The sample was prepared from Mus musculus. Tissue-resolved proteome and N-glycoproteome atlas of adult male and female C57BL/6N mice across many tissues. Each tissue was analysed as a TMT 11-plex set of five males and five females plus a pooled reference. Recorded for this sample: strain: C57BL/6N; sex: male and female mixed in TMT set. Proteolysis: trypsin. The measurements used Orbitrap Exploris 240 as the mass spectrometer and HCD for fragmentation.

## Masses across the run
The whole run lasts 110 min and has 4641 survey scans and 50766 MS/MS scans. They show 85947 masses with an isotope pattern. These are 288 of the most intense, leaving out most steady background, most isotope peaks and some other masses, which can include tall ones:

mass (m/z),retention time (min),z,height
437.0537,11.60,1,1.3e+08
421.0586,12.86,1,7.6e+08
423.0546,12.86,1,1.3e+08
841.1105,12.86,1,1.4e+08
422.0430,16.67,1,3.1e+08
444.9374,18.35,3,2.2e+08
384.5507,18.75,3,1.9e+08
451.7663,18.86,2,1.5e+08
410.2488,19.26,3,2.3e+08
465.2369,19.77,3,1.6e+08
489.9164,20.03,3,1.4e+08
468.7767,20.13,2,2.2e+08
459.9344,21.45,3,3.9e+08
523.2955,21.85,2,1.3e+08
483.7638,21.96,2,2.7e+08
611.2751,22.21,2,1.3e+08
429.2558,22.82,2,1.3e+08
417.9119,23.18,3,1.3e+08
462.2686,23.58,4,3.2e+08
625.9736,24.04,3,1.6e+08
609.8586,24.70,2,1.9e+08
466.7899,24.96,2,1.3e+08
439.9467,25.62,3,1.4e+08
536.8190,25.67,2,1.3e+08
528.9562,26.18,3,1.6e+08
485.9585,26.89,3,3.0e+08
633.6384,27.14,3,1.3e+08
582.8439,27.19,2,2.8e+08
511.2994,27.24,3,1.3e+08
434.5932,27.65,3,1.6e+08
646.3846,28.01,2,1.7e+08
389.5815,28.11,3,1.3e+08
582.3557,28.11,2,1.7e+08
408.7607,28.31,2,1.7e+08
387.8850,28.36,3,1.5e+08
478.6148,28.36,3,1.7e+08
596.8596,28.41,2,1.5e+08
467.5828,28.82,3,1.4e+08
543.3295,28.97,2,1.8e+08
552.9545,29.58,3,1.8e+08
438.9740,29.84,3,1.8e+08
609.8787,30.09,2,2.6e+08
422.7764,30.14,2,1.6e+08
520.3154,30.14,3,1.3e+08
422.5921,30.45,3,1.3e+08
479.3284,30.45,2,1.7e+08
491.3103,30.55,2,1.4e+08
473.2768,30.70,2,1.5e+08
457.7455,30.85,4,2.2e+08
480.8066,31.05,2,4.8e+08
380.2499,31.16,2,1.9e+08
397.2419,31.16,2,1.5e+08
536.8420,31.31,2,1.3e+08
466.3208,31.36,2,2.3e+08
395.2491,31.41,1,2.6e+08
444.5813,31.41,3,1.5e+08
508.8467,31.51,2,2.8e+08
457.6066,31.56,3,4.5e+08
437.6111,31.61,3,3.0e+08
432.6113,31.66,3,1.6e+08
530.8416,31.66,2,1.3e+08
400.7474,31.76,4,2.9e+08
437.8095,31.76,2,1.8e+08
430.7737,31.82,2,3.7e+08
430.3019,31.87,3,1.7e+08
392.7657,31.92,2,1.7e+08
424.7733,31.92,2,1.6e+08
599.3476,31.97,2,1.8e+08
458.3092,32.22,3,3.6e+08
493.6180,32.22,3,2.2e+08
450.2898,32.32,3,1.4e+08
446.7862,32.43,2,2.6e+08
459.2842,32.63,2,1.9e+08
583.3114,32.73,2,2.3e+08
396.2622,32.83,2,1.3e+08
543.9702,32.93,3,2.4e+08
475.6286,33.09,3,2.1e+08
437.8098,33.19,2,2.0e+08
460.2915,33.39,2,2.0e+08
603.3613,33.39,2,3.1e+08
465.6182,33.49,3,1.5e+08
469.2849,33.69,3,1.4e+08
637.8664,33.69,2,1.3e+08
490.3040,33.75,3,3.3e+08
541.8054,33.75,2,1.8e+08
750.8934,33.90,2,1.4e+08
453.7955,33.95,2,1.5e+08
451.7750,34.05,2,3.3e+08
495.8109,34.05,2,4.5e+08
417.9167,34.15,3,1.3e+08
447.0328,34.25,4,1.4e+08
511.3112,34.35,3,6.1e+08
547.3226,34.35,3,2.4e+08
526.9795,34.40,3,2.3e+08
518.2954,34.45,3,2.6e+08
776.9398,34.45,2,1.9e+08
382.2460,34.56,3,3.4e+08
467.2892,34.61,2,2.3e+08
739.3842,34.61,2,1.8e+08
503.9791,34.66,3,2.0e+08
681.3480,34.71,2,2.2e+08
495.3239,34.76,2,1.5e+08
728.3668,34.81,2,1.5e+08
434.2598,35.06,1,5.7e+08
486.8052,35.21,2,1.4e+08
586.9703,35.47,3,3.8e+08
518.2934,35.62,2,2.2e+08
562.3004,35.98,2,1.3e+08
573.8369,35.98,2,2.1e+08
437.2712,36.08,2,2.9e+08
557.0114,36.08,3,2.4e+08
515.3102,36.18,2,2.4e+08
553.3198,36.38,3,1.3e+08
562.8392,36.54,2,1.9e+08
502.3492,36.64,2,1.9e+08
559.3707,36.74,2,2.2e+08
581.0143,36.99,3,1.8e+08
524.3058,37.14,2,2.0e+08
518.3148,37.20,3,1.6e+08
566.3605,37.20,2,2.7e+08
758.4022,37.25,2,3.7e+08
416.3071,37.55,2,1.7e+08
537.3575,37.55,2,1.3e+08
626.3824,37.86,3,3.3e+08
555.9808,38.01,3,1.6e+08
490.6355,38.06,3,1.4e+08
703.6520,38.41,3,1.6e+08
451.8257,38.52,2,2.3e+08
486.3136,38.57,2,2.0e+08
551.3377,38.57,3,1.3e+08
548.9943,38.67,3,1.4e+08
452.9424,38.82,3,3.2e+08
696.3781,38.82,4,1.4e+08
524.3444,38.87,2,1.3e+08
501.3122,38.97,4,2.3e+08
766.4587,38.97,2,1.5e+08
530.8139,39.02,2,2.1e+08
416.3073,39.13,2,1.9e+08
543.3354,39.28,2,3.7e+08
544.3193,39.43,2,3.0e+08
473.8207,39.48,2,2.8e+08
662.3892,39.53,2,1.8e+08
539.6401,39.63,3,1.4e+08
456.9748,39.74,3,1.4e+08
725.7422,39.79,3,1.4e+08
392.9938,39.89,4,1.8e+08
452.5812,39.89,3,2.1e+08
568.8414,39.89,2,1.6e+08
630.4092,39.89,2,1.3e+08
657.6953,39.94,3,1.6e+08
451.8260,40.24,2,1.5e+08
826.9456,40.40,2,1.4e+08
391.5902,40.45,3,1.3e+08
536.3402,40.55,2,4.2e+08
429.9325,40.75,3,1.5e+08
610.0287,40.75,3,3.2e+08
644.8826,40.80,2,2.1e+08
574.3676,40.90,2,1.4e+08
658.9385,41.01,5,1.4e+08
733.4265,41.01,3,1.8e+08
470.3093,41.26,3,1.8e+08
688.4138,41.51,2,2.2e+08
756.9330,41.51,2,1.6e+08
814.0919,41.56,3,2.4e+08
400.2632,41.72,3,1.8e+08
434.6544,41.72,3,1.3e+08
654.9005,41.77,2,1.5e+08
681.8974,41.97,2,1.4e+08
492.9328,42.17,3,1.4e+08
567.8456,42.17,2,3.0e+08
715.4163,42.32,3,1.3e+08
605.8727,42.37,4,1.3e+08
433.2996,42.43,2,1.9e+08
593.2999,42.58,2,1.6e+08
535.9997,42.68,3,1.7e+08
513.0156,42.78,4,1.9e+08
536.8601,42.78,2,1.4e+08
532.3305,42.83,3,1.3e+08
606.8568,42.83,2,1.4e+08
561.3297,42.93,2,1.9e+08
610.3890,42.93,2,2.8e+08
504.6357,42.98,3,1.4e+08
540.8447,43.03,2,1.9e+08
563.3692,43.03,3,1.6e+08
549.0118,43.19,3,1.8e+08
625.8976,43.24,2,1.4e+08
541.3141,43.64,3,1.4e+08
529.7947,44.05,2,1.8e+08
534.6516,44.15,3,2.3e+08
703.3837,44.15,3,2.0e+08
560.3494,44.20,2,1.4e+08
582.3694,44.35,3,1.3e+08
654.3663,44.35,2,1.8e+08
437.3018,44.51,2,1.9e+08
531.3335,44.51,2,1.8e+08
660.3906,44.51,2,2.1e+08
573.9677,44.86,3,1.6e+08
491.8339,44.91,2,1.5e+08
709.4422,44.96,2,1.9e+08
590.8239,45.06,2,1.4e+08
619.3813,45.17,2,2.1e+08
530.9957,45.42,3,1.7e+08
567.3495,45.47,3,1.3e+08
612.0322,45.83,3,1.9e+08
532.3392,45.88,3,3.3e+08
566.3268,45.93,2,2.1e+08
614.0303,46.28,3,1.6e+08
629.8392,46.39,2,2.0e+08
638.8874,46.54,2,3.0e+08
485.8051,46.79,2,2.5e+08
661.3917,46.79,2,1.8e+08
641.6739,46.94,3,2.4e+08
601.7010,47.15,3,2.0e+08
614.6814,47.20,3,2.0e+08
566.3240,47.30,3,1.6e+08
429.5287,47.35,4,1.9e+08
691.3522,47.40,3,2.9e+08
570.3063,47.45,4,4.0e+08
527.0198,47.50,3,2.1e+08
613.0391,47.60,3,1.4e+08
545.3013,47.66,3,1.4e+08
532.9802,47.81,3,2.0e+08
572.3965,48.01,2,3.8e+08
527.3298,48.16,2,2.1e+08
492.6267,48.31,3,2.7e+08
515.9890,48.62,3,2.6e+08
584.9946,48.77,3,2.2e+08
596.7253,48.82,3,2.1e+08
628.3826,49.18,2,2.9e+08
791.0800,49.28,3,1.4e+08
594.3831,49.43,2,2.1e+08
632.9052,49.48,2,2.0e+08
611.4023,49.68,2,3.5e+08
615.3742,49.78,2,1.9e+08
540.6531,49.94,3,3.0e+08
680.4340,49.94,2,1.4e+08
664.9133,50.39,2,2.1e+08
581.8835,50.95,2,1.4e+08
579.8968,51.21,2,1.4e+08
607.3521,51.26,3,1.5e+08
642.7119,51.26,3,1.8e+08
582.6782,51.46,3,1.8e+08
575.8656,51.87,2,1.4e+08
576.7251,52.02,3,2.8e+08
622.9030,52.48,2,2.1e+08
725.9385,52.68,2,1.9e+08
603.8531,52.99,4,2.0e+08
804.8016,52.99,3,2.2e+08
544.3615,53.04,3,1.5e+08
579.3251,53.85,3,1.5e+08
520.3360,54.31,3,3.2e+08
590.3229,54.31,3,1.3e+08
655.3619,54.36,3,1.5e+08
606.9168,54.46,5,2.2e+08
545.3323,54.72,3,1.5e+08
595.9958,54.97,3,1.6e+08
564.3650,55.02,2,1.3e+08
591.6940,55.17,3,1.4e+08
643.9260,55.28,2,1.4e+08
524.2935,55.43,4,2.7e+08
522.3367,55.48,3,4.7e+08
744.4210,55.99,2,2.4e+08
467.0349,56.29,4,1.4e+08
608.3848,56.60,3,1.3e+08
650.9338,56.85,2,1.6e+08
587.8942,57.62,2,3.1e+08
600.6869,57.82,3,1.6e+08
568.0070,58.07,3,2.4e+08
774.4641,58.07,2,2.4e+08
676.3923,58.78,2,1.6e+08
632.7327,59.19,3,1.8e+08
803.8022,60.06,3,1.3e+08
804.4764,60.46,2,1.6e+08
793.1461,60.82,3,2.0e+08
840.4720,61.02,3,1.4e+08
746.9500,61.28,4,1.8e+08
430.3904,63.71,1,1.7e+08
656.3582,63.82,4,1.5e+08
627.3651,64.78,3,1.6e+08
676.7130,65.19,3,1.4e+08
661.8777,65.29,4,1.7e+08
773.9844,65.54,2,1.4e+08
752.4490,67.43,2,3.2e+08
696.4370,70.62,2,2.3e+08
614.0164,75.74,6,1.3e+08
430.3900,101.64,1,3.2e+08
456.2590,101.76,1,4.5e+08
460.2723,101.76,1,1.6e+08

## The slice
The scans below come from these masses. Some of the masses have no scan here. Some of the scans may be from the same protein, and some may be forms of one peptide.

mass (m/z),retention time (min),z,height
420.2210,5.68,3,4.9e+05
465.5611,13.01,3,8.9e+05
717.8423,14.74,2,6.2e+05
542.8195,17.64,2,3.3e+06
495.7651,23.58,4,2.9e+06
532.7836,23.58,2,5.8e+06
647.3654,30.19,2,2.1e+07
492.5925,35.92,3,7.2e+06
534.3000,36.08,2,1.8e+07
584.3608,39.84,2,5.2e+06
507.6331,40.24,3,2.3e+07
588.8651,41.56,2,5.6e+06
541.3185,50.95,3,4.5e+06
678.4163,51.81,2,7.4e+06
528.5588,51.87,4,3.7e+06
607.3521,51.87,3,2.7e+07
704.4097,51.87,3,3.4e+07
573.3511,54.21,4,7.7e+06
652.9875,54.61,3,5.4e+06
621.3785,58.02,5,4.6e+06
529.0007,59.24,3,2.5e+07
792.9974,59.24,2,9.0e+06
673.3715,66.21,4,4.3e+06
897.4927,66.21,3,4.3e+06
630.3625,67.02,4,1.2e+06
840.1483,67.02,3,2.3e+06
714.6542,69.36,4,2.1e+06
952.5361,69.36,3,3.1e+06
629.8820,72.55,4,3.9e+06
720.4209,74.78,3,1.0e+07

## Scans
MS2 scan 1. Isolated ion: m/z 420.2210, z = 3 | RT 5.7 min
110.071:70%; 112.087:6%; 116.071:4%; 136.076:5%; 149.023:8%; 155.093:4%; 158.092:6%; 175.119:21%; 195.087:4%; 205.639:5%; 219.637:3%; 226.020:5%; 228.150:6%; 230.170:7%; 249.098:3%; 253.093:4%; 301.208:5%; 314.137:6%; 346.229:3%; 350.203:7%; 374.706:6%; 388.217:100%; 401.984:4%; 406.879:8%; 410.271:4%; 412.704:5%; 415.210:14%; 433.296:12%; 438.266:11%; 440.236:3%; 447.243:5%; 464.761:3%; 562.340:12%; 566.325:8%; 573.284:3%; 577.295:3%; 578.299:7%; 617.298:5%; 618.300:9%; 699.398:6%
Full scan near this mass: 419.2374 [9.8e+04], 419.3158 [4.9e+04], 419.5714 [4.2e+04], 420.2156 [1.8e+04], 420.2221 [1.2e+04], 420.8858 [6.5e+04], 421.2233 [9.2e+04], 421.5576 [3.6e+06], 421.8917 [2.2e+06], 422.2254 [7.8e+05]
Candidate peptides: no peptide assigned

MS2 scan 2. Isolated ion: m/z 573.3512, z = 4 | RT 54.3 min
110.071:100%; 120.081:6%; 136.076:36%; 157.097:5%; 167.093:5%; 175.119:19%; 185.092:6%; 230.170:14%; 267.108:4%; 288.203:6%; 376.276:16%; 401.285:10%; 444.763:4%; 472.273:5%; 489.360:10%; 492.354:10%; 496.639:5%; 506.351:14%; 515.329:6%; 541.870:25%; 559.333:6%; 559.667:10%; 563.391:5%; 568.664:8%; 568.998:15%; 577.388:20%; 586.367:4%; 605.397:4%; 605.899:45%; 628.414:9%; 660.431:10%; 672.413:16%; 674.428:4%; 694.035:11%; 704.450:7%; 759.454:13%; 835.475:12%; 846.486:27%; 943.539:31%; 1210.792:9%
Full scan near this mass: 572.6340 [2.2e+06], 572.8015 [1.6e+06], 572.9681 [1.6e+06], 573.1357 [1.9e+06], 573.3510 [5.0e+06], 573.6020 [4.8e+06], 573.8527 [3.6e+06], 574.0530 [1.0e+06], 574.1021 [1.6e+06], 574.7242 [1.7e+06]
Candidate peptides:
1. [TMT6plex]-LK[TMT6plex]TPIAAGHPSMNLLLR: firm
From: Isocitrate dehydrogenase [NAD] subunit alpha, mitochondrial (Idh3a, Q9D6R2)
Marked peaks: 110.07 -> imm H, 157.10 -> int PS-CO, 175.12 -> y1, 185.09 -> int PS, 230.17 -> intact tag, 288.20 -> y2, 401.29 -> y3, 472.27 -> y8++, 506.35 -> b5++, 541.87 -> b6++, 577.39 -> b7++, 605.90 -> b8++, 628.41 -> y5, 674.43 -> b9++, 759.45 -> y6, 846.49 -> y7, 943.54 -> y8, 1210.79 -> b8

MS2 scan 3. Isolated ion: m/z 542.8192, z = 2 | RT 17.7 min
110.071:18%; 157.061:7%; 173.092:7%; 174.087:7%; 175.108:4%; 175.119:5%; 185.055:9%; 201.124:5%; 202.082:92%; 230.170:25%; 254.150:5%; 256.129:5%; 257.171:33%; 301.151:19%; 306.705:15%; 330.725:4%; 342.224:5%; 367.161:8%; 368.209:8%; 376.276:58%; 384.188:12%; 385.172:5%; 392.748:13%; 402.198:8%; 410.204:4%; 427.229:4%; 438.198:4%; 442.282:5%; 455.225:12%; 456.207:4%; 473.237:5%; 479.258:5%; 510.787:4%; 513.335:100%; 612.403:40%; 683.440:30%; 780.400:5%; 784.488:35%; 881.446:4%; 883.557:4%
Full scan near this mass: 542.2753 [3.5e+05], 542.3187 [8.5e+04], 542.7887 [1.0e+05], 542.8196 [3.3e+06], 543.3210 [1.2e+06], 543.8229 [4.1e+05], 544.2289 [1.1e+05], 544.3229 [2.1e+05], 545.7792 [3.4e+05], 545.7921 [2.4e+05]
Candidate peptides:
1. SNVTAVHK[TMT6plex]: firm
From: Isocitrate dehydrogenase [NAD] subunit alpha, mitochondrial (Idh3a, Q9D6R2)
Marked peaks: 110.07 -> imm H, 173.09 -> int TA, 174.09 -> a2, 185.06 -> b2-NH3, 201.12 -> int VT, 202.08 -> b2, 230.17 -> intact tag, 301.15 -> b3, 342.22 -> y4++, 376.28 -> y1, 384.19 -> b4-H2O, 385.17 -> b4-NH3, 392.75 -> y5++, 402.20 -> b4, 442.28 -> y6++, 455.23 -> b5-H2O, 456.21 -> b5-NH3, 473.24 -> b5, 513.34 -> y2, 612.40 -> y3, 683.44 -> y4, 784.49 -> y5, 883.56 -> y6

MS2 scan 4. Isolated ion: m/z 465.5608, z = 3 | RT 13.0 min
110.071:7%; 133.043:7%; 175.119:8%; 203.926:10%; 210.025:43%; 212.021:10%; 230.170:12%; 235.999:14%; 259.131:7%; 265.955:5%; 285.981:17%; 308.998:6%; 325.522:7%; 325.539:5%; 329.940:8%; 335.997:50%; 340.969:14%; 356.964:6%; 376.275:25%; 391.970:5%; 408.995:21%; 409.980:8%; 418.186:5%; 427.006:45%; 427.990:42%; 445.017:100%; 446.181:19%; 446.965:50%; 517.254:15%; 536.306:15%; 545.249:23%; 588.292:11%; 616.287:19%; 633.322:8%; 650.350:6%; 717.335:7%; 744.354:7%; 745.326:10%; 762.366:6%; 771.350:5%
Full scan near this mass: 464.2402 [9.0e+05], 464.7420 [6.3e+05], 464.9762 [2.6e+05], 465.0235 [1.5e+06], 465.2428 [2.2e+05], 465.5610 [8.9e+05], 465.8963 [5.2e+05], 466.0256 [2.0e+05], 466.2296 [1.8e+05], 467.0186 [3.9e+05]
Candidate peptides:
1. C[Carbamidomethyl]REVAENC[Carbamidomethyl]K[TMT6plex]: firm
From: Isocitrate dehydrogenase [NAD] subunit alpha, mitochondrial (Idh3a, Q9D6R2)
Marked peaks: 133.04 -> a1, 230.17 -> intact tag, 376.28 -> y1, 418.19 -> a3, 446.18 -> b3, 517.25 -> a4, 536.31 -> y2, 545.25 -> b4, 588.29 -> a5, 616.29 -> b5, 633.32 -> y3-NH3, 650.35 -> y3, 717.34 -> a6, 745.33 -> b6, 762.37 -> y4-NH3

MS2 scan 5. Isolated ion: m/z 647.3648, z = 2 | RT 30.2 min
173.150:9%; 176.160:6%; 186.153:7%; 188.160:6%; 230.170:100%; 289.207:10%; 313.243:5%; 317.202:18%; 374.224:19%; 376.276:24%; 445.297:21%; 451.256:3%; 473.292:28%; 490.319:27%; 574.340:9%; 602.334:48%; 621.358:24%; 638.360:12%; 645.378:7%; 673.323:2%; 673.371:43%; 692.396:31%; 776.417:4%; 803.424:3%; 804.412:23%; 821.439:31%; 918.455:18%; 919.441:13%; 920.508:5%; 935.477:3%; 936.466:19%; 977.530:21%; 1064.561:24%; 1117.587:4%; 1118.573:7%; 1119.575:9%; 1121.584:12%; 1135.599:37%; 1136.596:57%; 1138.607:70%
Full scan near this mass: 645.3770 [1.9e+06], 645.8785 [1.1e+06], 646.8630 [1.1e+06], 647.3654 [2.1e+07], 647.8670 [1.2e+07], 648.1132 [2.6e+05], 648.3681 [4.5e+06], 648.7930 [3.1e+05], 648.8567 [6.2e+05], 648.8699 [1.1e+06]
Candidate peptides:
1. [TMT6plex]-SGVEAMNK[TMT6plex]: firm
From: 2,4-dienoyl-CoA reductase [(3E)-enoyl-CoA-producing], mitochondrial (Decr1, Q9CQ62)
Marked peaks: 230.17 -> intact tag, 289.21 -> a1, 317.20 -> b1, 374.22 -> b2, 376.28 -> y1, 445.30 -> a3, 473.29 -> b3, 490.32 -> y2, 574.34 -> a4, 602.33 -> b4, 621.36 -> y3, 638.36 -> precursor-H2O++, 645.38 -> a5, 673.37 -> b5, 692.40 -> y4, 776.42 -> a6, 803.42 -> y5-H2O, 804.41 -> b6, 821.44 -> y5, 918.46 -> b7, 920.51 -> y6, 977.53 -> y7

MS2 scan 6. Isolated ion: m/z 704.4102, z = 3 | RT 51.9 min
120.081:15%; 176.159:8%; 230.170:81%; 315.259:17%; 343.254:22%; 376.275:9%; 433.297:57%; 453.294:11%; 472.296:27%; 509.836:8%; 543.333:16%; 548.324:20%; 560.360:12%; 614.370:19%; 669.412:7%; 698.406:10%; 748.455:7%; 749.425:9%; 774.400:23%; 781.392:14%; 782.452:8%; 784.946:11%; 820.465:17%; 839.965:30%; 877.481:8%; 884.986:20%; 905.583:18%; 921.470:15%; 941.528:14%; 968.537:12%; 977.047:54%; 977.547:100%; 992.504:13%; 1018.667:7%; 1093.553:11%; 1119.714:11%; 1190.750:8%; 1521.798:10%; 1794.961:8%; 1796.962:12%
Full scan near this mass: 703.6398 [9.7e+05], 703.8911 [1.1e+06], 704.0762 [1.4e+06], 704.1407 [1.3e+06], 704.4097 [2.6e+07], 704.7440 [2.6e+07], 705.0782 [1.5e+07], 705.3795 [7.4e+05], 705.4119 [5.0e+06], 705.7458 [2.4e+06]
Candidate peptides:
1. [TMT6plex]-IEAAC[Carbamidomethyl]FATIK[TMT6plex]DGK[TMT6plex]: firm
From: Isocitrate dehydrogenase [NAD] subunit alpha, mitochondrial (Idh3a, Q9D6R2)
Marked peaks: 120.08 -> imm F, 230.17 -> intact tag, 315.26 -> a1, 343.25 -> b1, 376.28 -> y1, 433.30 -> y2, 453.29 -> y4++, 472.30 -> b2, 509.84 -> y5++, 543.33 -> b3, 548.32 -> y3, 560.36 -> y6++, 614.37 -> b4, 669.41 -> y8++, 698.41 -> precursor-H2O+++, 749.43 -> y9++, 774.40 -> b5, 782.45 -> b10++, 784.95 -> y10++, 820.47 -> y11++, 839.97 -> b11++, 884.99 -> y12++, 905.58 -> y4, 921.47 -> b6, 992.50 -> b7, 1018.67 -> y5, 1093.55 -> b8, 1119.71 -> y6, 1190.75 -> y7

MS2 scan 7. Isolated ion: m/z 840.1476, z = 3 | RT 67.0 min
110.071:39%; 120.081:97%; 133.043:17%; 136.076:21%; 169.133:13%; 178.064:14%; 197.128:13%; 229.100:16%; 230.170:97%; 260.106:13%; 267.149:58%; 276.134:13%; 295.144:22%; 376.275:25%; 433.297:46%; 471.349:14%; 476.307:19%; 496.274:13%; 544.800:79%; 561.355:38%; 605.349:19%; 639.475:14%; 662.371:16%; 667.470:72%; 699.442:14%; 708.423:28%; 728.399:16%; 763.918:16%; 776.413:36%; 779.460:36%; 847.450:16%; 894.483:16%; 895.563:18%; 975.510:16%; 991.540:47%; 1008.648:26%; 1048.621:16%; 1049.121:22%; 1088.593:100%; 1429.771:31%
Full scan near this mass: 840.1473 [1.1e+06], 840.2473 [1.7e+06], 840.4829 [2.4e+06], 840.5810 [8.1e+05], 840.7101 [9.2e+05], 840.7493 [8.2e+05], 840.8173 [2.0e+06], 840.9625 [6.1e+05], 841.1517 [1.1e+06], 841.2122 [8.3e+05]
Candidate peptides:
1. FFQPVLK[TMT6plex]PMLPPDAFQGK[TMT6plex]: firm
From: 2,4-dienoyl-CoA reductase [(3E)-enoyl-CoA-producing], mitochondrial (Decr1, Q9CQ62)
Marked peaks: 120.08 -> imm F, 169.13 -> int PV-CO, 197.13 -> int PV, 229.10 -> int PM, 230.17 -> intact tag, 267.15 -> a2, 276.13 -> int FQ, 295.14 -> b2, 376.28 -> y1, 433.30 -> y2, 471.35 -> int LK[TMT6plex], 496.27 -> y7++, 544.80 -> y8++, 561.36 -> y3, 667.47 -> int PVLK[TMT6plex], 699.44 -> int LK[TMT6plex]PM, 708.42 -> y4, 779.46 -> y5, 894.48 -> y6, 895.56 -> int PVLK[TMT6plex]PM, 991.54 -> y7, 1048.62 -> y15++, 1049.12 -> y15++ 13C, 1088.59 -> y8, 1429.77 -> y11

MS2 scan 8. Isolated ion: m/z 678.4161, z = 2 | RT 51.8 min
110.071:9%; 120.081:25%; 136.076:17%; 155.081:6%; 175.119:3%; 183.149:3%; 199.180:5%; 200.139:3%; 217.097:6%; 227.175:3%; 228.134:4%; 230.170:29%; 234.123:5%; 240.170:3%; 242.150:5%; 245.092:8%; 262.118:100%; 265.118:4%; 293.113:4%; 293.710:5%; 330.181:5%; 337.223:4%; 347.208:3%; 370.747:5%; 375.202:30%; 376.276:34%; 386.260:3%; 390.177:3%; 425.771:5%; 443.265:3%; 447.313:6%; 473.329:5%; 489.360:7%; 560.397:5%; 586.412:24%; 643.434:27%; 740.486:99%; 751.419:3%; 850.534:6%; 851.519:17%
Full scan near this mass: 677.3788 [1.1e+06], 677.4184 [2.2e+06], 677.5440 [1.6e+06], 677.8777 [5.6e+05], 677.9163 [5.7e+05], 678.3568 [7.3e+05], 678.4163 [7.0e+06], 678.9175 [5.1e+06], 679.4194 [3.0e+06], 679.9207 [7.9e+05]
Candidate peptides:
1. FNIIQPGPIK[TMT6plex]: firm
From: 2,4-dienoyl-CoA reductase [(3E)-enoyl-CoA-producing], mitochondrial (Decr1, Q9CQ62)
Marked peaks: 120.08 -> imm F, 155.08 -> int PG, 199.18 -> int II-CO, 200.14 -> int NI-CO, 227.18 -> int II, 228.13 -> int NI, 230.17 -> intact tag, 234.12 -> a2, 242.15 -> int IQ, 245.09 -> b2-NH3, 262.12 -> b2, 347.21 -> a3, 370.75 -> y5++, 375.20 -> b3, 376.28 -> y1, 489.36 -> y2, 586.41 -> y3, 643.43 -> y4, 740.49 -> y5, 851.52 -> y6-NH3

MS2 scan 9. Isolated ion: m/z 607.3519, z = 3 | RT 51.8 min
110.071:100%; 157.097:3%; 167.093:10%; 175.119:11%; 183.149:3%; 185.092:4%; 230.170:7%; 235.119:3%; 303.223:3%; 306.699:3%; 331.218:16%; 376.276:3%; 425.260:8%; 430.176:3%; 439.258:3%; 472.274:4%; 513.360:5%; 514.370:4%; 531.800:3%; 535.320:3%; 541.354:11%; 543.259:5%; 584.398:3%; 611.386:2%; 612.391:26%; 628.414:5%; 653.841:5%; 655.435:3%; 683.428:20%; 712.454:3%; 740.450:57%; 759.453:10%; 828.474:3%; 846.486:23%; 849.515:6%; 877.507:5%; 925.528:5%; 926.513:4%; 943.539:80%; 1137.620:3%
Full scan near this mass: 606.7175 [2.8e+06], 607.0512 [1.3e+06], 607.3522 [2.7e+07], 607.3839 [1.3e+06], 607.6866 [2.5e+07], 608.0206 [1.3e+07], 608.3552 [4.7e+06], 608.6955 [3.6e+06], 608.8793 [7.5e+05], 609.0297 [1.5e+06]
Relative to scan 2, this peptide measures about 470.34 Da lighter. Shared peaks include that scan's y1, y5, y6, y7, y8 and y8++. Moved by the same mass, divided by the ion's charge: that scan's b8 to 740.45 (b6 here), b9++ to 439.26 (b7++ here).
Candidate peptides:
1. [TMT6plex]-TPIAAGHPSMNLLLR: firm
From: Isocitrate dehydrogenase [NAD] subunit alpha, mitochondrial (Idh3a, Q9D6R2)
Marked peaks: 110.07 -> imm H, 157.10 -> int PS-CO, 175.12 -> y1, 185.09 -> int PS, 230.17 -> intact tag, 235.12 -> int HP, 303.22 -> a1, 331.22 -> b1, 430.18 -> int PSMN, 439.26 -> b7++, 472.27 -> y8++, 513.36 -> a3, 514.37 -> y4, 531.80 -> y9-H2O++, 541.35 -> b3, 543.26 -> int PSMNL, 584.40 -> a4, 611.39 -> y5-NH3, 612.39 -> b4, 628.41 -> y5, 653.84 -> b11++, 655.44 -> a5, 683.43 -> b5, 712.45 -> a6, 740.45 -> b6, 759.45 -> y6, 828.47 -> y7-H2O, 846.49 -> y7, 849.52 -> a7, 877.51 -> b7, 925.53 -> y8-H2O, 926.51 -> y8-NH3, 943.54 -> y8, 1137.62 -> y10

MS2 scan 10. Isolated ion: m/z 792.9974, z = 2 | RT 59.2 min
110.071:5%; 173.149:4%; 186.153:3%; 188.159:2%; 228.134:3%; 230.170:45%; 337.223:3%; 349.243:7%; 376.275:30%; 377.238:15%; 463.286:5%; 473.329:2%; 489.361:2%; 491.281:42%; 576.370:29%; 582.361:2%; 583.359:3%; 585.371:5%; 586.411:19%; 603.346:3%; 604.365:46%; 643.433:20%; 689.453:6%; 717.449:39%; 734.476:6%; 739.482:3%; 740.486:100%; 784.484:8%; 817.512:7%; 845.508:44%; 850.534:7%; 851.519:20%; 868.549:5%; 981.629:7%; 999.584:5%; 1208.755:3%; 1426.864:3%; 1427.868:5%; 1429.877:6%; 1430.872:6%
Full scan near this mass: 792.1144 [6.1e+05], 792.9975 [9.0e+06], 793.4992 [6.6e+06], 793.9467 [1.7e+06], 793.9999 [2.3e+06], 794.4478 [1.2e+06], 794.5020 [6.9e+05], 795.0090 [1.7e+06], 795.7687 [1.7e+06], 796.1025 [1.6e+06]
Against scan 8, the neutral mass is about 229.16 Da heavier. Recurring here: that scan's y1, y2, y3, y4 and y5. Moved by the same mass: that scan's b2 to 491.28, b3 to 604.37.
Candidate peptides:
1. [TMT6plex]-FNIIQPGPIK[TMT6plex]: firm
From: 2,4-dienoyl-CoA reductase [(3E)-enoyl-CoA-producing], mitochondrial (Decr1, Q9CQ62)
Marked peaks: 228.13 -> int NI, 230.17 -> intact tag, 349.24 -> a1, 376.28 -> y1, 377.24 -> b1, 463.29 -> a2, 489.36 -> y2, 491.28 -> b2, 576.37 -> a3, 586.41 -> y3, 604.37 -> b3, 643.43 -> y4, 689.45 -> a4, 717.45 -> b4, 740.49 -> y5, 784.48 -> precursor-NH3++, 817.51 -> a5, 845.51 -> b5, 851.52 -> y6-NH3, 868.55 -> y6, 981.63 -> y7, 999.58 -> b7, 1208.76 -> y9

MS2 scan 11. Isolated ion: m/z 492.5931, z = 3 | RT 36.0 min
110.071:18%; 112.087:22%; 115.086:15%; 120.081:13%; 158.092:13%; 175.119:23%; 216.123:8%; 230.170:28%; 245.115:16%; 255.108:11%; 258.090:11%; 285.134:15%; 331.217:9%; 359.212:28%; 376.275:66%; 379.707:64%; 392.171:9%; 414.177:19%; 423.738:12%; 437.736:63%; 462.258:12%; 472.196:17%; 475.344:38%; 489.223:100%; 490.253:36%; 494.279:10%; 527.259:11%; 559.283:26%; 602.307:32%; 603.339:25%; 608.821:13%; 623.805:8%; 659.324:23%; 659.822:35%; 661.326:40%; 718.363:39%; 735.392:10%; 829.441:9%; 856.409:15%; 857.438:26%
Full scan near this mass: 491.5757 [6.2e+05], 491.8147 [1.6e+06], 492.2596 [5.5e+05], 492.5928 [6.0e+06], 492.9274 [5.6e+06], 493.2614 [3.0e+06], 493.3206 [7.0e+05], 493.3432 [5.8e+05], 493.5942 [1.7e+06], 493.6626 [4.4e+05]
Candidate peptides:
1. [TMT6plex]-EMIDRIPC[Carbamidomethyl]GR: firm
From: 2,4-dienoyl-CoA reductase [(3E)-enoyl-CoA-producing], mitochondrial (Decr1, Q9CQ62)
Marked peaks: 112.09 -> imm R-NH3, 158.09 -> y1-NH3, 175.12 -> y1, 230.17 -> intact tag, 245.12 -> y4++, 258.09 -> int PC[Carbamidomethyl], 331.22 -> a1, 359.21 -> b1, 379.71 -> y6++, 392.17 -> y3, 437.74 -> b5++, 462.26 -> a2, 472.20 -> y4-NH3, 489.22 -> y4, 490.25 -> b2, 494.28 -> b6++, 559.28 -> y9++, 602.31 -> y5, 603.34 -> b3, 718.36 -> b4, 856.41 -> y7-NH3, 857.44 -> b5-NH3

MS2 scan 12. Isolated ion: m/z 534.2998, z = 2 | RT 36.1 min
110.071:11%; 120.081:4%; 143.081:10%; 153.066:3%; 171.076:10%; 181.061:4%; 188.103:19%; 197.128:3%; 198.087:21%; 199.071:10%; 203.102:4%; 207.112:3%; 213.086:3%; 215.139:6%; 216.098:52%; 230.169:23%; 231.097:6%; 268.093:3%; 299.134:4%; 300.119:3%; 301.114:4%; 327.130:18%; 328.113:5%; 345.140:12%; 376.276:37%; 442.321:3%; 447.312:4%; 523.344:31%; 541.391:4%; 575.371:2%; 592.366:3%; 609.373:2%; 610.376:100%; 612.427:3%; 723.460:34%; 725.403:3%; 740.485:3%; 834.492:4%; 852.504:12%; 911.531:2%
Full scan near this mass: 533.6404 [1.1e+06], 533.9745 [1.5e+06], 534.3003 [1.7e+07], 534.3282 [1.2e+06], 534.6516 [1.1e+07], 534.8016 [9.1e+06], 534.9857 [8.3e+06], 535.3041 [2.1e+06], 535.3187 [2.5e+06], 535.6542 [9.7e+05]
Candidate peptides:
1. [Acetyl]-NSTLFSK[TMT6plex]: good
2. [Acetyl]-NSTLSFK[TMT6plex]: speculative
From: Neuropeptide Y receptor type 1 (Npy1r, Q04573)
Marked peaks under the best match: 120.08 -> imm F, 197.13 -> int TL-H2O, 215.14 -> int TL, 216.10 -> a2, 230.17 -> intact tag, 327.13 -> b3-H2O, 328.11 -> b3-NH3, 345.14 -> b3, 376.28 -> y1, 592.37 -> y3-H2O, 610.38 -> y3, 723.46 -> y4, 911.53 -> y6
Another precursor seems to contribute: [TMT6plex]-VLVAQHDAYK[TMT6plex] [z=3] - 442.32 -> b2, 541.39 -> b3, 612.43 -> b4, 725.40 -> y4, 740.49 -> b5

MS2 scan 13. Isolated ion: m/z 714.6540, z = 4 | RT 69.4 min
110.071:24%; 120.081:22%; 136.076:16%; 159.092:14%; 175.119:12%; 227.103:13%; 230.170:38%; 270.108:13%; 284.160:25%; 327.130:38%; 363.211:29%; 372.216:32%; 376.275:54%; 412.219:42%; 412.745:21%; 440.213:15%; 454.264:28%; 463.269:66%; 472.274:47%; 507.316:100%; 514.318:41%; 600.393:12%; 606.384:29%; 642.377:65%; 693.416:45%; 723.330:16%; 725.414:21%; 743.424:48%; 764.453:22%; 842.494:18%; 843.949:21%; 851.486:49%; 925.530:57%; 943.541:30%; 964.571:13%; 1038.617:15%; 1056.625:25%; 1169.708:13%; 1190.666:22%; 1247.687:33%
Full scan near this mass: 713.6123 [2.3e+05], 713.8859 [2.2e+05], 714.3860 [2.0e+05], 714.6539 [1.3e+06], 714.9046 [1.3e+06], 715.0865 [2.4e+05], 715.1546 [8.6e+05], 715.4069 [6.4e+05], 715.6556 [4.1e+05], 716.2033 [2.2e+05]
Candidate peptides:
1. [TMT6plex]-AGGVQTVTLIPGDGIGPEISASVMK[TMT6plex]: firm
From: Isocitrate dehydrogenase [NAD] subunit alpha, mitochondrial (Idh3a, Q9D6R2)
Marked peaks: 227.10 -> int PE, 230.17 -> intact tag, 270.11 -> int PGD, 327.13 -> int PGDG, 376.28 -> y1, 440.21 -> int PGDGI, 507.32 -> y2, 514.32 -> b4, 606.38 -> y3, 642.38 -> b5, 693.42 -> y4, 725.41 -> b6-H2O, 743.42 -> b6, 764.45 -> y5, 842.49 -> b7, 843.95 -> y15++, 851.49 -> y6, 925.53 -> b8-H2O, 943.54 -> b8, 964.57 -> y7, 1038.62 -> b9-H2O, 1056.63 -> b9, 1169.71 -> b10, 1190.67 -> y9, 1247.69 -> y10

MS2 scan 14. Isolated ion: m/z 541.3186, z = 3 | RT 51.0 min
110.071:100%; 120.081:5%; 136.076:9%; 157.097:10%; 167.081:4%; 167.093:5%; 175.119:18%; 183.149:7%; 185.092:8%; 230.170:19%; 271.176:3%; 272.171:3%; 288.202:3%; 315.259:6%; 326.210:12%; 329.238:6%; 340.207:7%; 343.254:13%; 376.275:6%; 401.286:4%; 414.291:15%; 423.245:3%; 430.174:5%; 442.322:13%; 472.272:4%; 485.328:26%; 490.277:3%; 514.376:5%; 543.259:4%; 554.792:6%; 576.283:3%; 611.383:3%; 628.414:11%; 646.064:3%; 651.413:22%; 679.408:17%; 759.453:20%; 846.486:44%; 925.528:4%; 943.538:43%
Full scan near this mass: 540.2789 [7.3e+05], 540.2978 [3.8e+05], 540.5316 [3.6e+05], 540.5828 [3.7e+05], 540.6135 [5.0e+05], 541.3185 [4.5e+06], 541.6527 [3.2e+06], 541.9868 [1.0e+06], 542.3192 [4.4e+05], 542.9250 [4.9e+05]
Compared with scan 9, this peptide measures about 198.10 Da lighter. Recurring here: scan 9's y1, y4, y5, y6, y7, y8 and y8++. Shifted by that mass, divided by the ion's charge: that scan's b3 to 343.25 (b1 here), b4 to 414.29 (b2 here), b5 to 485.33 (b3 here), b7 to 679.41 (b5 here), b7++ to 340.21 (b5++ here).
Candidate peptides:
1. [TMT6plex]-IAAGHPSMNLLLR: firm
From: Isocitrate dehydrogenase [NAD] subunit alpha, mitochondrial (Idh3a, Q9D6R2)
Marked peaks: 110.07 -> imm H, 157.10 -> int PS-CO, 167.08 -> int PS-H2O, 175.12 -> y1, 185.09 -> int PS, 230.17 -> intact tag, 271.18 -> y2-NH3, 288.20 -> y2, 315.26 -> a1, 340.21 -> b5++, 343.25 -> b1, 401.29 -> y3, 414.29 -> b2, 423.25 -> b7-H2O++, 430.17 -> int PSMN, 472.27 -> y8++, 485.33 -> b3, 514.38 -> y4, 543.26 -> int PSMNL, 554.79 -> b9++, 611.38 -> y5-NH3, 628.41 -> y5, 651.41 -> a5, 679.41 -> b5, 759.45 -> y6, 846.49 -> y7, 925.53 -> y8-H2O, 943.54 -> y8

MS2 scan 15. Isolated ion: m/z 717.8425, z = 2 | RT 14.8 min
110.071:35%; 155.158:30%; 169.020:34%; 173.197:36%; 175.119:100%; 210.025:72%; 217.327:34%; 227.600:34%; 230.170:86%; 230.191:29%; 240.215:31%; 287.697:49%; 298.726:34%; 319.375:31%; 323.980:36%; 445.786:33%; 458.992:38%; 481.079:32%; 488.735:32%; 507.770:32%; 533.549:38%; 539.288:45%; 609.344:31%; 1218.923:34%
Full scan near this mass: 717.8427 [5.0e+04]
Candidate peptides: none found

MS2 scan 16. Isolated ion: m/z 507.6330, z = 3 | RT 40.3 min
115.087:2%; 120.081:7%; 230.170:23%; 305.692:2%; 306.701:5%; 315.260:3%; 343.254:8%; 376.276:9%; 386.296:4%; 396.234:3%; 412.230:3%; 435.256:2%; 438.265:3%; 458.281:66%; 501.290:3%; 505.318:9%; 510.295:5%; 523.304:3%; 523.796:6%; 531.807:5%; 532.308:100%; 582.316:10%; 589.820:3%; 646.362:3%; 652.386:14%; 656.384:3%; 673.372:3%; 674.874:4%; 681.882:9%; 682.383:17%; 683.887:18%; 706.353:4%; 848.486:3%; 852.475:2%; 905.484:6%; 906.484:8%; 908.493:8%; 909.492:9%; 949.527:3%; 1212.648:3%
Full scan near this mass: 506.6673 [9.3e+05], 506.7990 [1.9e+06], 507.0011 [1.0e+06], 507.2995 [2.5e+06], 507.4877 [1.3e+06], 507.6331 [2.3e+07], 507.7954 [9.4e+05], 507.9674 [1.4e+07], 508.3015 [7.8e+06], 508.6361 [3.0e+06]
Candidate peptides:
1. [TMT6plex]-LDPTGRFEK[TMT6plex]: firm
From: 2,4-dienoyl-CoA reductase [(3E)-enoyl-CoA-producing], mitochondrial (Decr1, Q9CQ62)
Marked peaks: 120.08 -> imm F, 230.17 -> intact tag, 315.26 -> a1, 343.25 -> b1, 376.28 -> y1, 396.23 -> y4-NH3++, 412.23 -> int PTGR, 435.26 -> b6++, 458.28 -> b2, 505.32 -> y2, 523.30 -> y7-H2O++, 523.80 -> y7-NH3++, 532.31 -> y7++, 589.82 -> y8++, 652.39 -> y3, 656.38 -> b4, 848.49 -> y5-NH3, 852.48 -> b6-NH3, 949.53 -> y6-NH3

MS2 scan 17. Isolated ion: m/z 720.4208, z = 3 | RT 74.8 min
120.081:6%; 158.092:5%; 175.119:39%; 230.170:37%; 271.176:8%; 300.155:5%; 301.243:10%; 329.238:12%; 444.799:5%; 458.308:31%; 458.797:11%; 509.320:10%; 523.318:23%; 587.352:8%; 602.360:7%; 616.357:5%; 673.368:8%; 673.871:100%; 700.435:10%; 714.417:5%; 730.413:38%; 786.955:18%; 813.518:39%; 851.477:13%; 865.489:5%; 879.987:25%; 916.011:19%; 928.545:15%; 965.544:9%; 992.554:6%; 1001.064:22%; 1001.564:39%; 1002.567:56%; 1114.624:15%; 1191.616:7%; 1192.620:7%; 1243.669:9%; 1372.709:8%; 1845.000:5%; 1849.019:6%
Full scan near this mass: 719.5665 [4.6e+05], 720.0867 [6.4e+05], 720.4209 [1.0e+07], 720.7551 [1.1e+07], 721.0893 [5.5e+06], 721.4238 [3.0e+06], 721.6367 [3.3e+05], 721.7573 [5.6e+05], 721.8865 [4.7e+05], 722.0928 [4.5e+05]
Candidate peptides:
1. [TMT6plex]-VTK[TMT6plex]EEWDIIEGLIR: firm
From: 2,4-dienoyl-CoA reductase [(3E)-enoyl-CoA-producing], mitochondrial (Decr1, Q9CQ62)
Marked peaks: 158.09 -> y1-NH3, 175.12 -> y1, 230.17 -> intact tag, 271.18 -> y2-NH3, 300.16 -> int IEG, 301.24 -> a1, 329.24 -> b1, 458.31 -> y4, 458.80 -> b4++, 523.32 -> b5++, 587.35 -> y5, 616.36 -> b6++, 673.87 -> b7++, 700.44 -> y6, 714.42 -> precursor-H2O+++, 730.41 -> b8++, 786.96 -> b9++, 813.52 -> y7, 851.48 -> b10++, 865.49 -> y12++, 879.99 -> b11++, 916.01 -> y13++, 928.55 -> y8, 1114.62 -> y9, 1243.67 -> y10, 1372.71 -> y11

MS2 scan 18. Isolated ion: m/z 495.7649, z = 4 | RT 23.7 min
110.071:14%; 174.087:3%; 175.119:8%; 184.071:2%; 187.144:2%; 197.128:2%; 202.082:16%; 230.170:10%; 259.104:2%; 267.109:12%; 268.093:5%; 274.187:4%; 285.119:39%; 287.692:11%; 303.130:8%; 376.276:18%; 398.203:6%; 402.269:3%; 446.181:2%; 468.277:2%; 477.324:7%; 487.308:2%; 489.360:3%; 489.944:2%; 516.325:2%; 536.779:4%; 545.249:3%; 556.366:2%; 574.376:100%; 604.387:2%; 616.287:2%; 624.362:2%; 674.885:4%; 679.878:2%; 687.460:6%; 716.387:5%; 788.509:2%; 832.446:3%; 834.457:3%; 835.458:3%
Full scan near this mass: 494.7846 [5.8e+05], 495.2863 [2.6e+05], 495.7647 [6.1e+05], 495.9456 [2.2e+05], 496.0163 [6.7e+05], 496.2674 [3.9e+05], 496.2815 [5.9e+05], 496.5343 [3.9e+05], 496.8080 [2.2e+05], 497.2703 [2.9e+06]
Against scan 4, the neutral mass is about 585.37 Da heavier. The peaks in common include that scan's b3, b4, b5 and y1.
Candidate peptides:
1. C[Carbamidomethyl]REVAENC[Carbamidomethyl]K[TMT6plex]DIK[TMT6plex]: good
From: Isocitrate dehydrogenase [NAD] subunit alpha, mitochondrial (Idh3a, Q9D6R2)
Marked peaks: 230.17 -> intact tag, 376.28 -> y1, 446.18 -> b3, 489.36 -> y2, 545.25 -> b4, 604.39 -> y3, 616.29 -> b5

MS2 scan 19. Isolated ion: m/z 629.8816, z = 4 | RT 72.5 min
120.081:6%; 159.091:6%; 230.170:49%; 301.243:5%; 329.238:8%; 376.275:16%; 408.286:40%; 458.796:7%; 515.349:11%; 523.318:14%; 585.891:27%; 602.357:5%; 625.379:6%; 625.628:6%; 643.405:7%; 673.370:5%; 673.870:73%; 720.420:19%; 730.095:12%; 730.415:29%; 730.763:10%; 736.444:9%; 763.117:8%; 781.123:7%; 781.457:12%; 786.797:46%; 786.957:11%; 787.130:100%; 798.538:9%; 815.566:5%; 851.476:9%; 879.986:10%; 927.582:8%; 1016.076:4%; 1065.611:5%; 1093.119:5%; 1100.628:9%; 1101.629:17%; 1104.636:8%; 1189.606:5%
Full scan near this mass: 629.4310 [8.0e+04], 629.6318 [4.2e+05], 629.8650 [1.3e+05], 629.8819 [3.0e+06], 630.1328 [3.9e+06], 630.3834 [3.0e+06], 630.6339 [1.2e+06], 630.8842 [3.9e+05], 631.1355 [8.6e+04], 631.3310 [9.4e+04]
Compared with scan 17, this peptide measures about 357.26 Da heavier. Recurring here: scan 17's b1, b4++, b5++, b7++, b8++, b9++, b10++ and b11++. Moved by the same mass: that scan's y4 to 815.57 (y5 here).
Candidate peptides:
1. [TMT6plex]-VTK[TMT6plex]EEWDIIEGLIRK[TMT6plex]: firm
From: 2,4-dienoyl-CoA reductase [(3E)-enoyl-CoA-producing], mitochondrial (Decr1, Q9CQ62)
Marked peaks: 159.09 -> imm W, 230.17 -> intact tag, 301.24 -> a1, 329.24 -> b1, 376.28 -> y1, 408.29 -> y5++, 458.80 -> b4++, 515.35 -> y2-NH3, 523.32 -> b5++, 585.89 -> y8++, 625.38 -> precursor-H2O++++, 625.63 -> precursor-NH3++++, 643.41 -> y9++, 673.87 -> b7++, 730.10 -> y14+++, 730.42 -> b8++, 736.44 -> y10++, 786.96 -> b9++, 798.54 -> y5-NH3, 815.57 -> y5, 851.48 -> b10++, 879.99 -> b11++, 927.58 -> y6-NH3

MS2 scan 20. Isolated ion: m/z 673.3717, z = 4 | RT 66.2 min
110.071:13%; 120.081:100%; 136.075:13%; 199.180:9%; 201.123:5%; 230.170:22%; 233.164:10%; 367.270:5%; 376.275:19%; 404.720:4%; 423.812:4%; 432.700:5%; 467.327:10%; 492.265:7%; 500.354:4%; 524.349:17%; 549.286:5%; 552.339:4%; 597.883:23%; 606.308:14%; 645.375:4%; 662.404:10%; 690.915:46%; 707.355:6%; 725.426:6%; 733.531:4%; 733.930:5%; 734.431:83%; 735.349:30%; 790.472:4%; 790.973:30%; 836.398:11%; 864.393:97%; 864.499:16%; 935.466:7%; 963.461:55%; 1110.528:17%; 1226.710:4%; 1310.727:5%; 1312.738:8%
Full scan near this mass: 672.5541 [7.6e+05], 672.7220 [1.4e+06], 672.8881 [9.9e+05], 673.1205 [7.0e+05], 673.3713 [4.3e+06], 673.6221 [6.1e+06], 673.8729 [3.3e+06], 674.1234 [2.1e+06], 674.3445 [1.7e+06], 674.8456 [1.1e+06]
Candidate peptides:
1. [TMT6plex]-FDGGEEVFLSGEFNSLK[TMT6plex]K[TMT6plex]: firm
From: 2,4-dienoyl-CoA reductase [(3E)-enoyl-CoA-producing], mitochondrial (Decr1, Q9CQ62)
Marked peaks: 120.08 -> imm F, 201.12 -> int LS, 230.17 -> intact tag, 367.27 -> y2++, 376.28 -> y1, 423.81 -> y3++, 467.33 -> y4++, 492.27 -> b2, 524.35 -> y5++, 549.29 -> b3, 597.88 -> y6++, 606.31 -> b4, 662.40 -> y7++, 690.92 -> y8++, 707.36 -> a5, 725.43 -> y9-H2O++, 733.53 -> y2, 734.43 -> y9++, 735.35 -> b5, 790.97 -> y10++, 836.40 -> a6, 864.39 -> b6, 864.50 -> y11++, 935.47 -> a7, 963.46 -> b7, 1110.53 -> b8

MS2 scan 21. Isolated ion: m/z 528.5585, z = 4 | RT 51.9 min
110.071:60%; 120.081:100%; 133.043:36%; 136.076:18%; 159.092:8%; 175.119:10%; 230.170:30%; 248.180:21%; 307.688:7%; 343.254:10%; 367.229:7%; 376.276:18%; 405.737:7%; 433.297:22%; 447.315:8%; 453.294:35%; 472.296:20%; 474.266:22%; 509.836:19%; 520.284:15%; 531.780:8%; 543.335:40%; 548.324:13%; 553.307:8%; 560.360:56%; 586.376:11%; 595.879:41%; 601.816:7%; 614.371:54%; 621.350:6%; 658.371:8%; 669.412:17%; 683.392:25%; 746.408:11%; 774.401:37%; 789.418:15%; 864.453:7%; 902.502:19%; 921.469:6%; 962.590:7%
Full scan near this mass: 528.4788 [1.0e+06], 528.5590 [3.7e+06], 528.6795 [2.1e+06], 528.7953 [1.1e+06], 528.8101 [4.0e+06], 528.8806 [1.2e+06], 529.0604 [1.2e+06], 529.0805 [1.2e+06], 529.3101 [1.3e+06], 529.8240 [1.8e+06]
Same neutral mass as scan 6, in a different charge state and at about the same time. Recurring here: that scan's b6, y1, y2, y3, y4++, y5++, y6++ and y8++.
Candidate peptides:
1. [TMT6plex]-IEAAC[Carbamidomethyl]FATIK[TMT6plex]DGK[TMT6plex]: firm
From: Isocitrate dehydrogenase [NAD] subunit alpha, mitochondrial (Idh3a, Q9D6R2)
Marked peaks: 120.08 -> imm F, 133.04 -> imm C(cam), 230.17 -> intact tag, 343.25 -> b1, 376.28 -> y1, 433.30 -> y2, 453.29 -> y4++, 472.30 -> b2, 509.84 -> y5++, 543.34 -> b3, 548.32 -> y3, 560.36 -> y6++, 586.38 -> a4, 595.88 -> y7++, 614.37 -> b4, 669.41 -> y8++, 746.41 -> a5, 774.40 -> b5, 921.47 -> b6

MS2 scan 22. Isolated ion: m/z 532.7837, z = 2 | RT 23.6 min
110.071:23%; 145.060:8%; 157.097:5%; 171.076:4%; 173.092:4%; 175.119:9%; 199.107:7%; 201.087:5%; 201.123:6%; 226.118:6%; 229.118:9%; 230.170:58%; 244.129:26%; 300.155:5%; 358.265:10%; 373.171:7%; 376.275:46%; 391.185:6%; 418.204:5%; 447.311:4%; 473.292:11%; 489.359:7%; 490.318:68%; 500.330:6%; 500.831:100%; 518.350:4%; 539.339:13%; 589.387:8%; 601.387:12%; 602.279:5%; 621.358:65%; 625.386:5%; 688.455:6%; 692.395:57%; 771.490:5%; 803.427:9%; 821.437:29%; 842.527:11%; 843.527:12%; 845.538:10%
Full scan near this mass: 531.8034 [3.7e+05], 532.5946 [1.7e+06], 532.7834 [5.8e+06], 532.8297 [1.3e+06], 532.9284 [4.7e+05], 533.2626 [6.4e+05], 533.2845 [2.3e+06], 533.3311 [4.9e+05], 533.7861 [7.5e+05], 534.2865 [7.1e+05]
Against scan 5, the neutral mass is about 229.16 Da lighter. The peaks in common include that scan's y1, y2, y3, y4 and y5. Shifted by that mass: scan 5's b2 to 145.06, b3 to 244.13, b4 to 373.17.
Candidate peptides:
1. SGVEAMNK[TMT6plex]: firm
From: 2,4-dienoyl-CoA reductase [(3E)-enoyl-CoA-producing], mitochondrial (Decr1, Q9CQ62)
Marked peaks: 145.06 -> b2, 157.10 -> int GV, 173.09 -> int EA-CO, 201.09 -> int EA, 201.12 -> int VE-CO, 226.12 -> b3-H2O, 229.12 -> int VE, 230.17 -> intact tag, 244.13 -> b3, 300.16 -> int VEA, 358.27 -> y1-H2O, 373.17 -> b4, 376.28 -> y1, 473.29 -> y2-NH3, 490.32 -> y2, 621.36 -> y3, 692.40 -> y4, 803.43 -> y5-H2O, 821.44 -> y5

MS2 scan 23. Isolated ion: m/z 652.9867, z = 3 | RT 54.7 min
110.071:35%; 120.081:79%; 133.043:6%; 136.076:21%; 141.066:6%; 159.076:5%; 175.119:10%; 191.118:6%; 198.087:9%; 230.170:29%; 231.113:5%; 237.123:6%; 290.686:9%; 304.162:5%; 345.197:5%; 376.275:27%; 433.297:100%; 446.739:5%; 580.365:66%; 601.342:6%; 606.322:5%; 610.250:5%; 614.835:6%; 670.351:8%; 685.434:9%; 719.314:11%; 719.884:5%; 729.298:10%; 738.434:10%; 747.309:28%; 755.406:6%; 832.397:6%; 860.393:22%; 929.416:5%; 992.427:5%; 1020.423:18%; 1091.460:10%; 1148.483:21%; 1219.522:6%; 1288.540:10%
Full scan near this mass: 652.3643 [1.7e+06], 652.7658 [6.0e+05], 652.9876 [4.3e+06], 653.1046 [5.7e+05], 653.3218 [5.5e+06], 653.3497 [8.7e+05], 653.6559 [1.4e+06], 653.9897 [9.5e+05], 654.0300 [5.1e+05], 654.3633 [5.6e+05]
Candidate peptides: no reliable match

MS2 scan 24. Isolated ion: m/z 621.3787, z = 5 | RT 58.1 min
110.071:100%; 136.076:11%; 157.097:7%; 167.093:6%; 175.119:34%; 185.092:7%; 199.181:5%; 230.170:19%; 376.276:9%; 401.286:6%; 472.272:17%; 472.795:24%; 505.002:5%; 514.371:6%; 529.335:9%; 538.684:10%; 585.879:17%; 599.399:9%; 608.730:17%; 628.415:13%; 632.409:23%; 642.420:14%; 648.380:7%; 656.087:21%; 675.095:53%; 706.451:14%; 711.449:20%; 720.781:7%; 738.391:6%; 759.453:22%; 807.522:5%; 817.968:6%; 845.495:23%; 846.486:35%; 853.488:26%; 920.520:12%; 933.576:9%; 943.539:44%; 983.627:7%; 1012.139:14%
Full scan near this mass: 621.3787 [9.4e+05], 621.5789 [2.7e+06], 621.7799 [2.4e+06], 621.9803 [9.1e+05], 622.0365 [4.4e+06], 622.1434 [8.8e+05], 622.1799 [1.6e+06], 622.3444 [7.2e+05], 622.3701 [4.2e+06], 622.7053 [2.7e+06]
Relative to scan 2, the neutral mass is about 812.48 Da heavier. Recurring here: scan 2's y1, y3, y5, y6, y7, y8 and y8++. Moved by the same mass, divided by the ion's charge: that scan's b7++ to 983.63 (b13++ here), b8++ to 1012.14 (b14++ here).
Candidate peptides:
1. [TMT6plex]-MGLK[TMT6plex]GPLK[TMT6plex]TPIAAGHPSMNLLLR: firm
From: Isocitrate dehydrogenase [NAD] subunit alpha, mitochondrial (Idh3a, Q9D6R2)
Marked peaks: 110.07 -> imm H, 157.10 -> int PS-CO, 175.12 -> y1, 185.09 -> int PS, 230.17 -> intact tag, 401.29 -> y3, 472.27 -> y8++, 505.00 -> b8+++, 514.37 -> y4, 538.68 -> b9+++, 608.73 -> b11+++, 628.42 -> y5, 632.41 -> b12+++, 656.09 -> b13+++, 675.10 -> b14+++, 720.78 -> b15+++, 759.45 -> y6, 807.52 -> b9++, 846.49 -> y7, 943.54 -> y8, 983.63 -> b13++, 1012.14 -> b14++

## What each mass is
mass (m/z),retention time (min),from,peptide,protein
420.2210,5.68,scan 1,unknown,-
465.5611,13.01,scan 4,C[Carbamidomethyl]REVAENC[Carbamidomethyl]K[TMT6plex],Idh3a
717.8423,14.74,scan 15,unknown,-
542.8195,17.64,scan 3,SNVTAVHK[TMT6plex],Idh3a
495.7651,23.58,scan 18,C[Carbamidomethyl]REVAENC[Carbamidomethyl]K[TMT6plex]DIK[TMT6plex],Idh3a
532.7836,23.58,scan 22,SGVEAMNK[TMT6plex],Decr1
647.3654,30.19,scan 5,[TMT6plex]-SGVEAMNK[TMT6plex],Decr1
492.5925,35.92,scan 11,[TMT6plex]-EMIDRIPC[Carbamidomethyl]GR,Decr1
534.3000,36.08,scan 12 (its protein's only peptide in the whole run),[Acetyl]-NSTLFSK[TMT6plex],Npy1r (rests on one peptide)
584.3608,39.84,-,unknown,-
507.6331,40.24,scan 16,[TMT6plex]-LDPTGRFEK[TMT6plex],Decr1
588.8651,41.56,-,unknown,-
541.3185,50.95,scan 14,[TMT6plex]-IAAGHPSMNLLLR,Idh3a
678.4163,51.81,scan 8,FNIIQPGPIK[TMT6plex],Decr1
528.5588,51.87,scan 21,[TMT6plex]-IEAAC[Carbamidomethyl]FATIK[TMT6plex]DGK[TMT6plex],Idh3a
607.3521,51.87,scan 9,[TMT6plex]-TPIAAGHPSMNLLLR,Idh3a
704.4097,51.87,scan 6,[TMT6plex]-IEAAC[Carbamidomethyl]FATIK[TMT6plex]DGK[TMT6plex],Idh3a
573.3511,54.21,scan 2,[TMT6plex]-LK[TMT6plex]TPIAAGHPSMNLLLR,Idh3a
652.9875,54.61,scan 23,unknown,-
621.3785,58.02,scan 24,[TMT6plex]-MGLK[TMT6plex]GPLK[TMT6plex]TPIAAGHPSMNLLLR,Idh3a
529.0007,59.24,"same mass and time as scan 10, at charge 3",[TMT6plex]-FNIIQPGPIK[TMT6plex],Decr1
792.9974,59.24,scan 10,[TMT6plex]-FNIIQPGPIK[TMT6plex],Decr1
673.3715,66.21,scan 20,[TMT6plex]-FDGGEEVFLSGEFNSLK[TMT6plex]K[TMT6plex],Decr1
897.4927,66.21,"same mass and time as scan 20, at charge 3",[TMT6plex]-FDGGEEVFLSGEFNSLK[TMT6plex]K[TMT6plex],Decr1
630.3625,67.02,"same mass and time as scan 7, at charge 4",FFQPVLK[TMT6plex]PMLPPDAFQGK[TMT6plex],Decr1
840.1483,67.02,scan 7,FFQPVLK[TMT6plex]PMLPPDAFQGK[TMT6plex],Decr1
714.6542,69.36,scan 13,[TMT6plex]-AGGVQTVTLIPGDGIGPEISASVMK[TMT6plex],Idh3a
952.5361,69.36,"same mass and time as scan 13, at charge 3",[TMT6plex]-AGGVQTVTLIPGDGIGPEISASVMK[TMT6plex],Idh3a
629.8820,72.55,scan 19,[TMT6plex]-VTK[TMT6plex]EEWDIIEGLIRK[TMT6plex],Decr1
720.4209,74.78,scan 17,[TMT6plex]-VTK[TMT6plex]EEWDIIEGLIR,Decr1

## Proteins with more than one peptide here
- Scans 2, 3, 4, 6, 9, 13, 14, 18, 21 and 24: 9 peptides of Isocitrate dehydrogenase [NAD] subunit alpha, mitochondrial (Idh3a, Q9D6R2). These scans cover residues 28-52, 93-115, 193-200, 215-226 and 327-339 of its 366 residues.
- Scans 5, 7, 8, 10, 11, 16, 17, 19, 20 and 22: 8 peptides of 2,4-dienoyl-CoA reductase [(3E)-enoyl-CoA-producing], mitochondrial (Decr1, Q9CQ62). These scans cover residues 43-60, 215-222, 235-244, 252-270 and 299-331 of its 335 residues.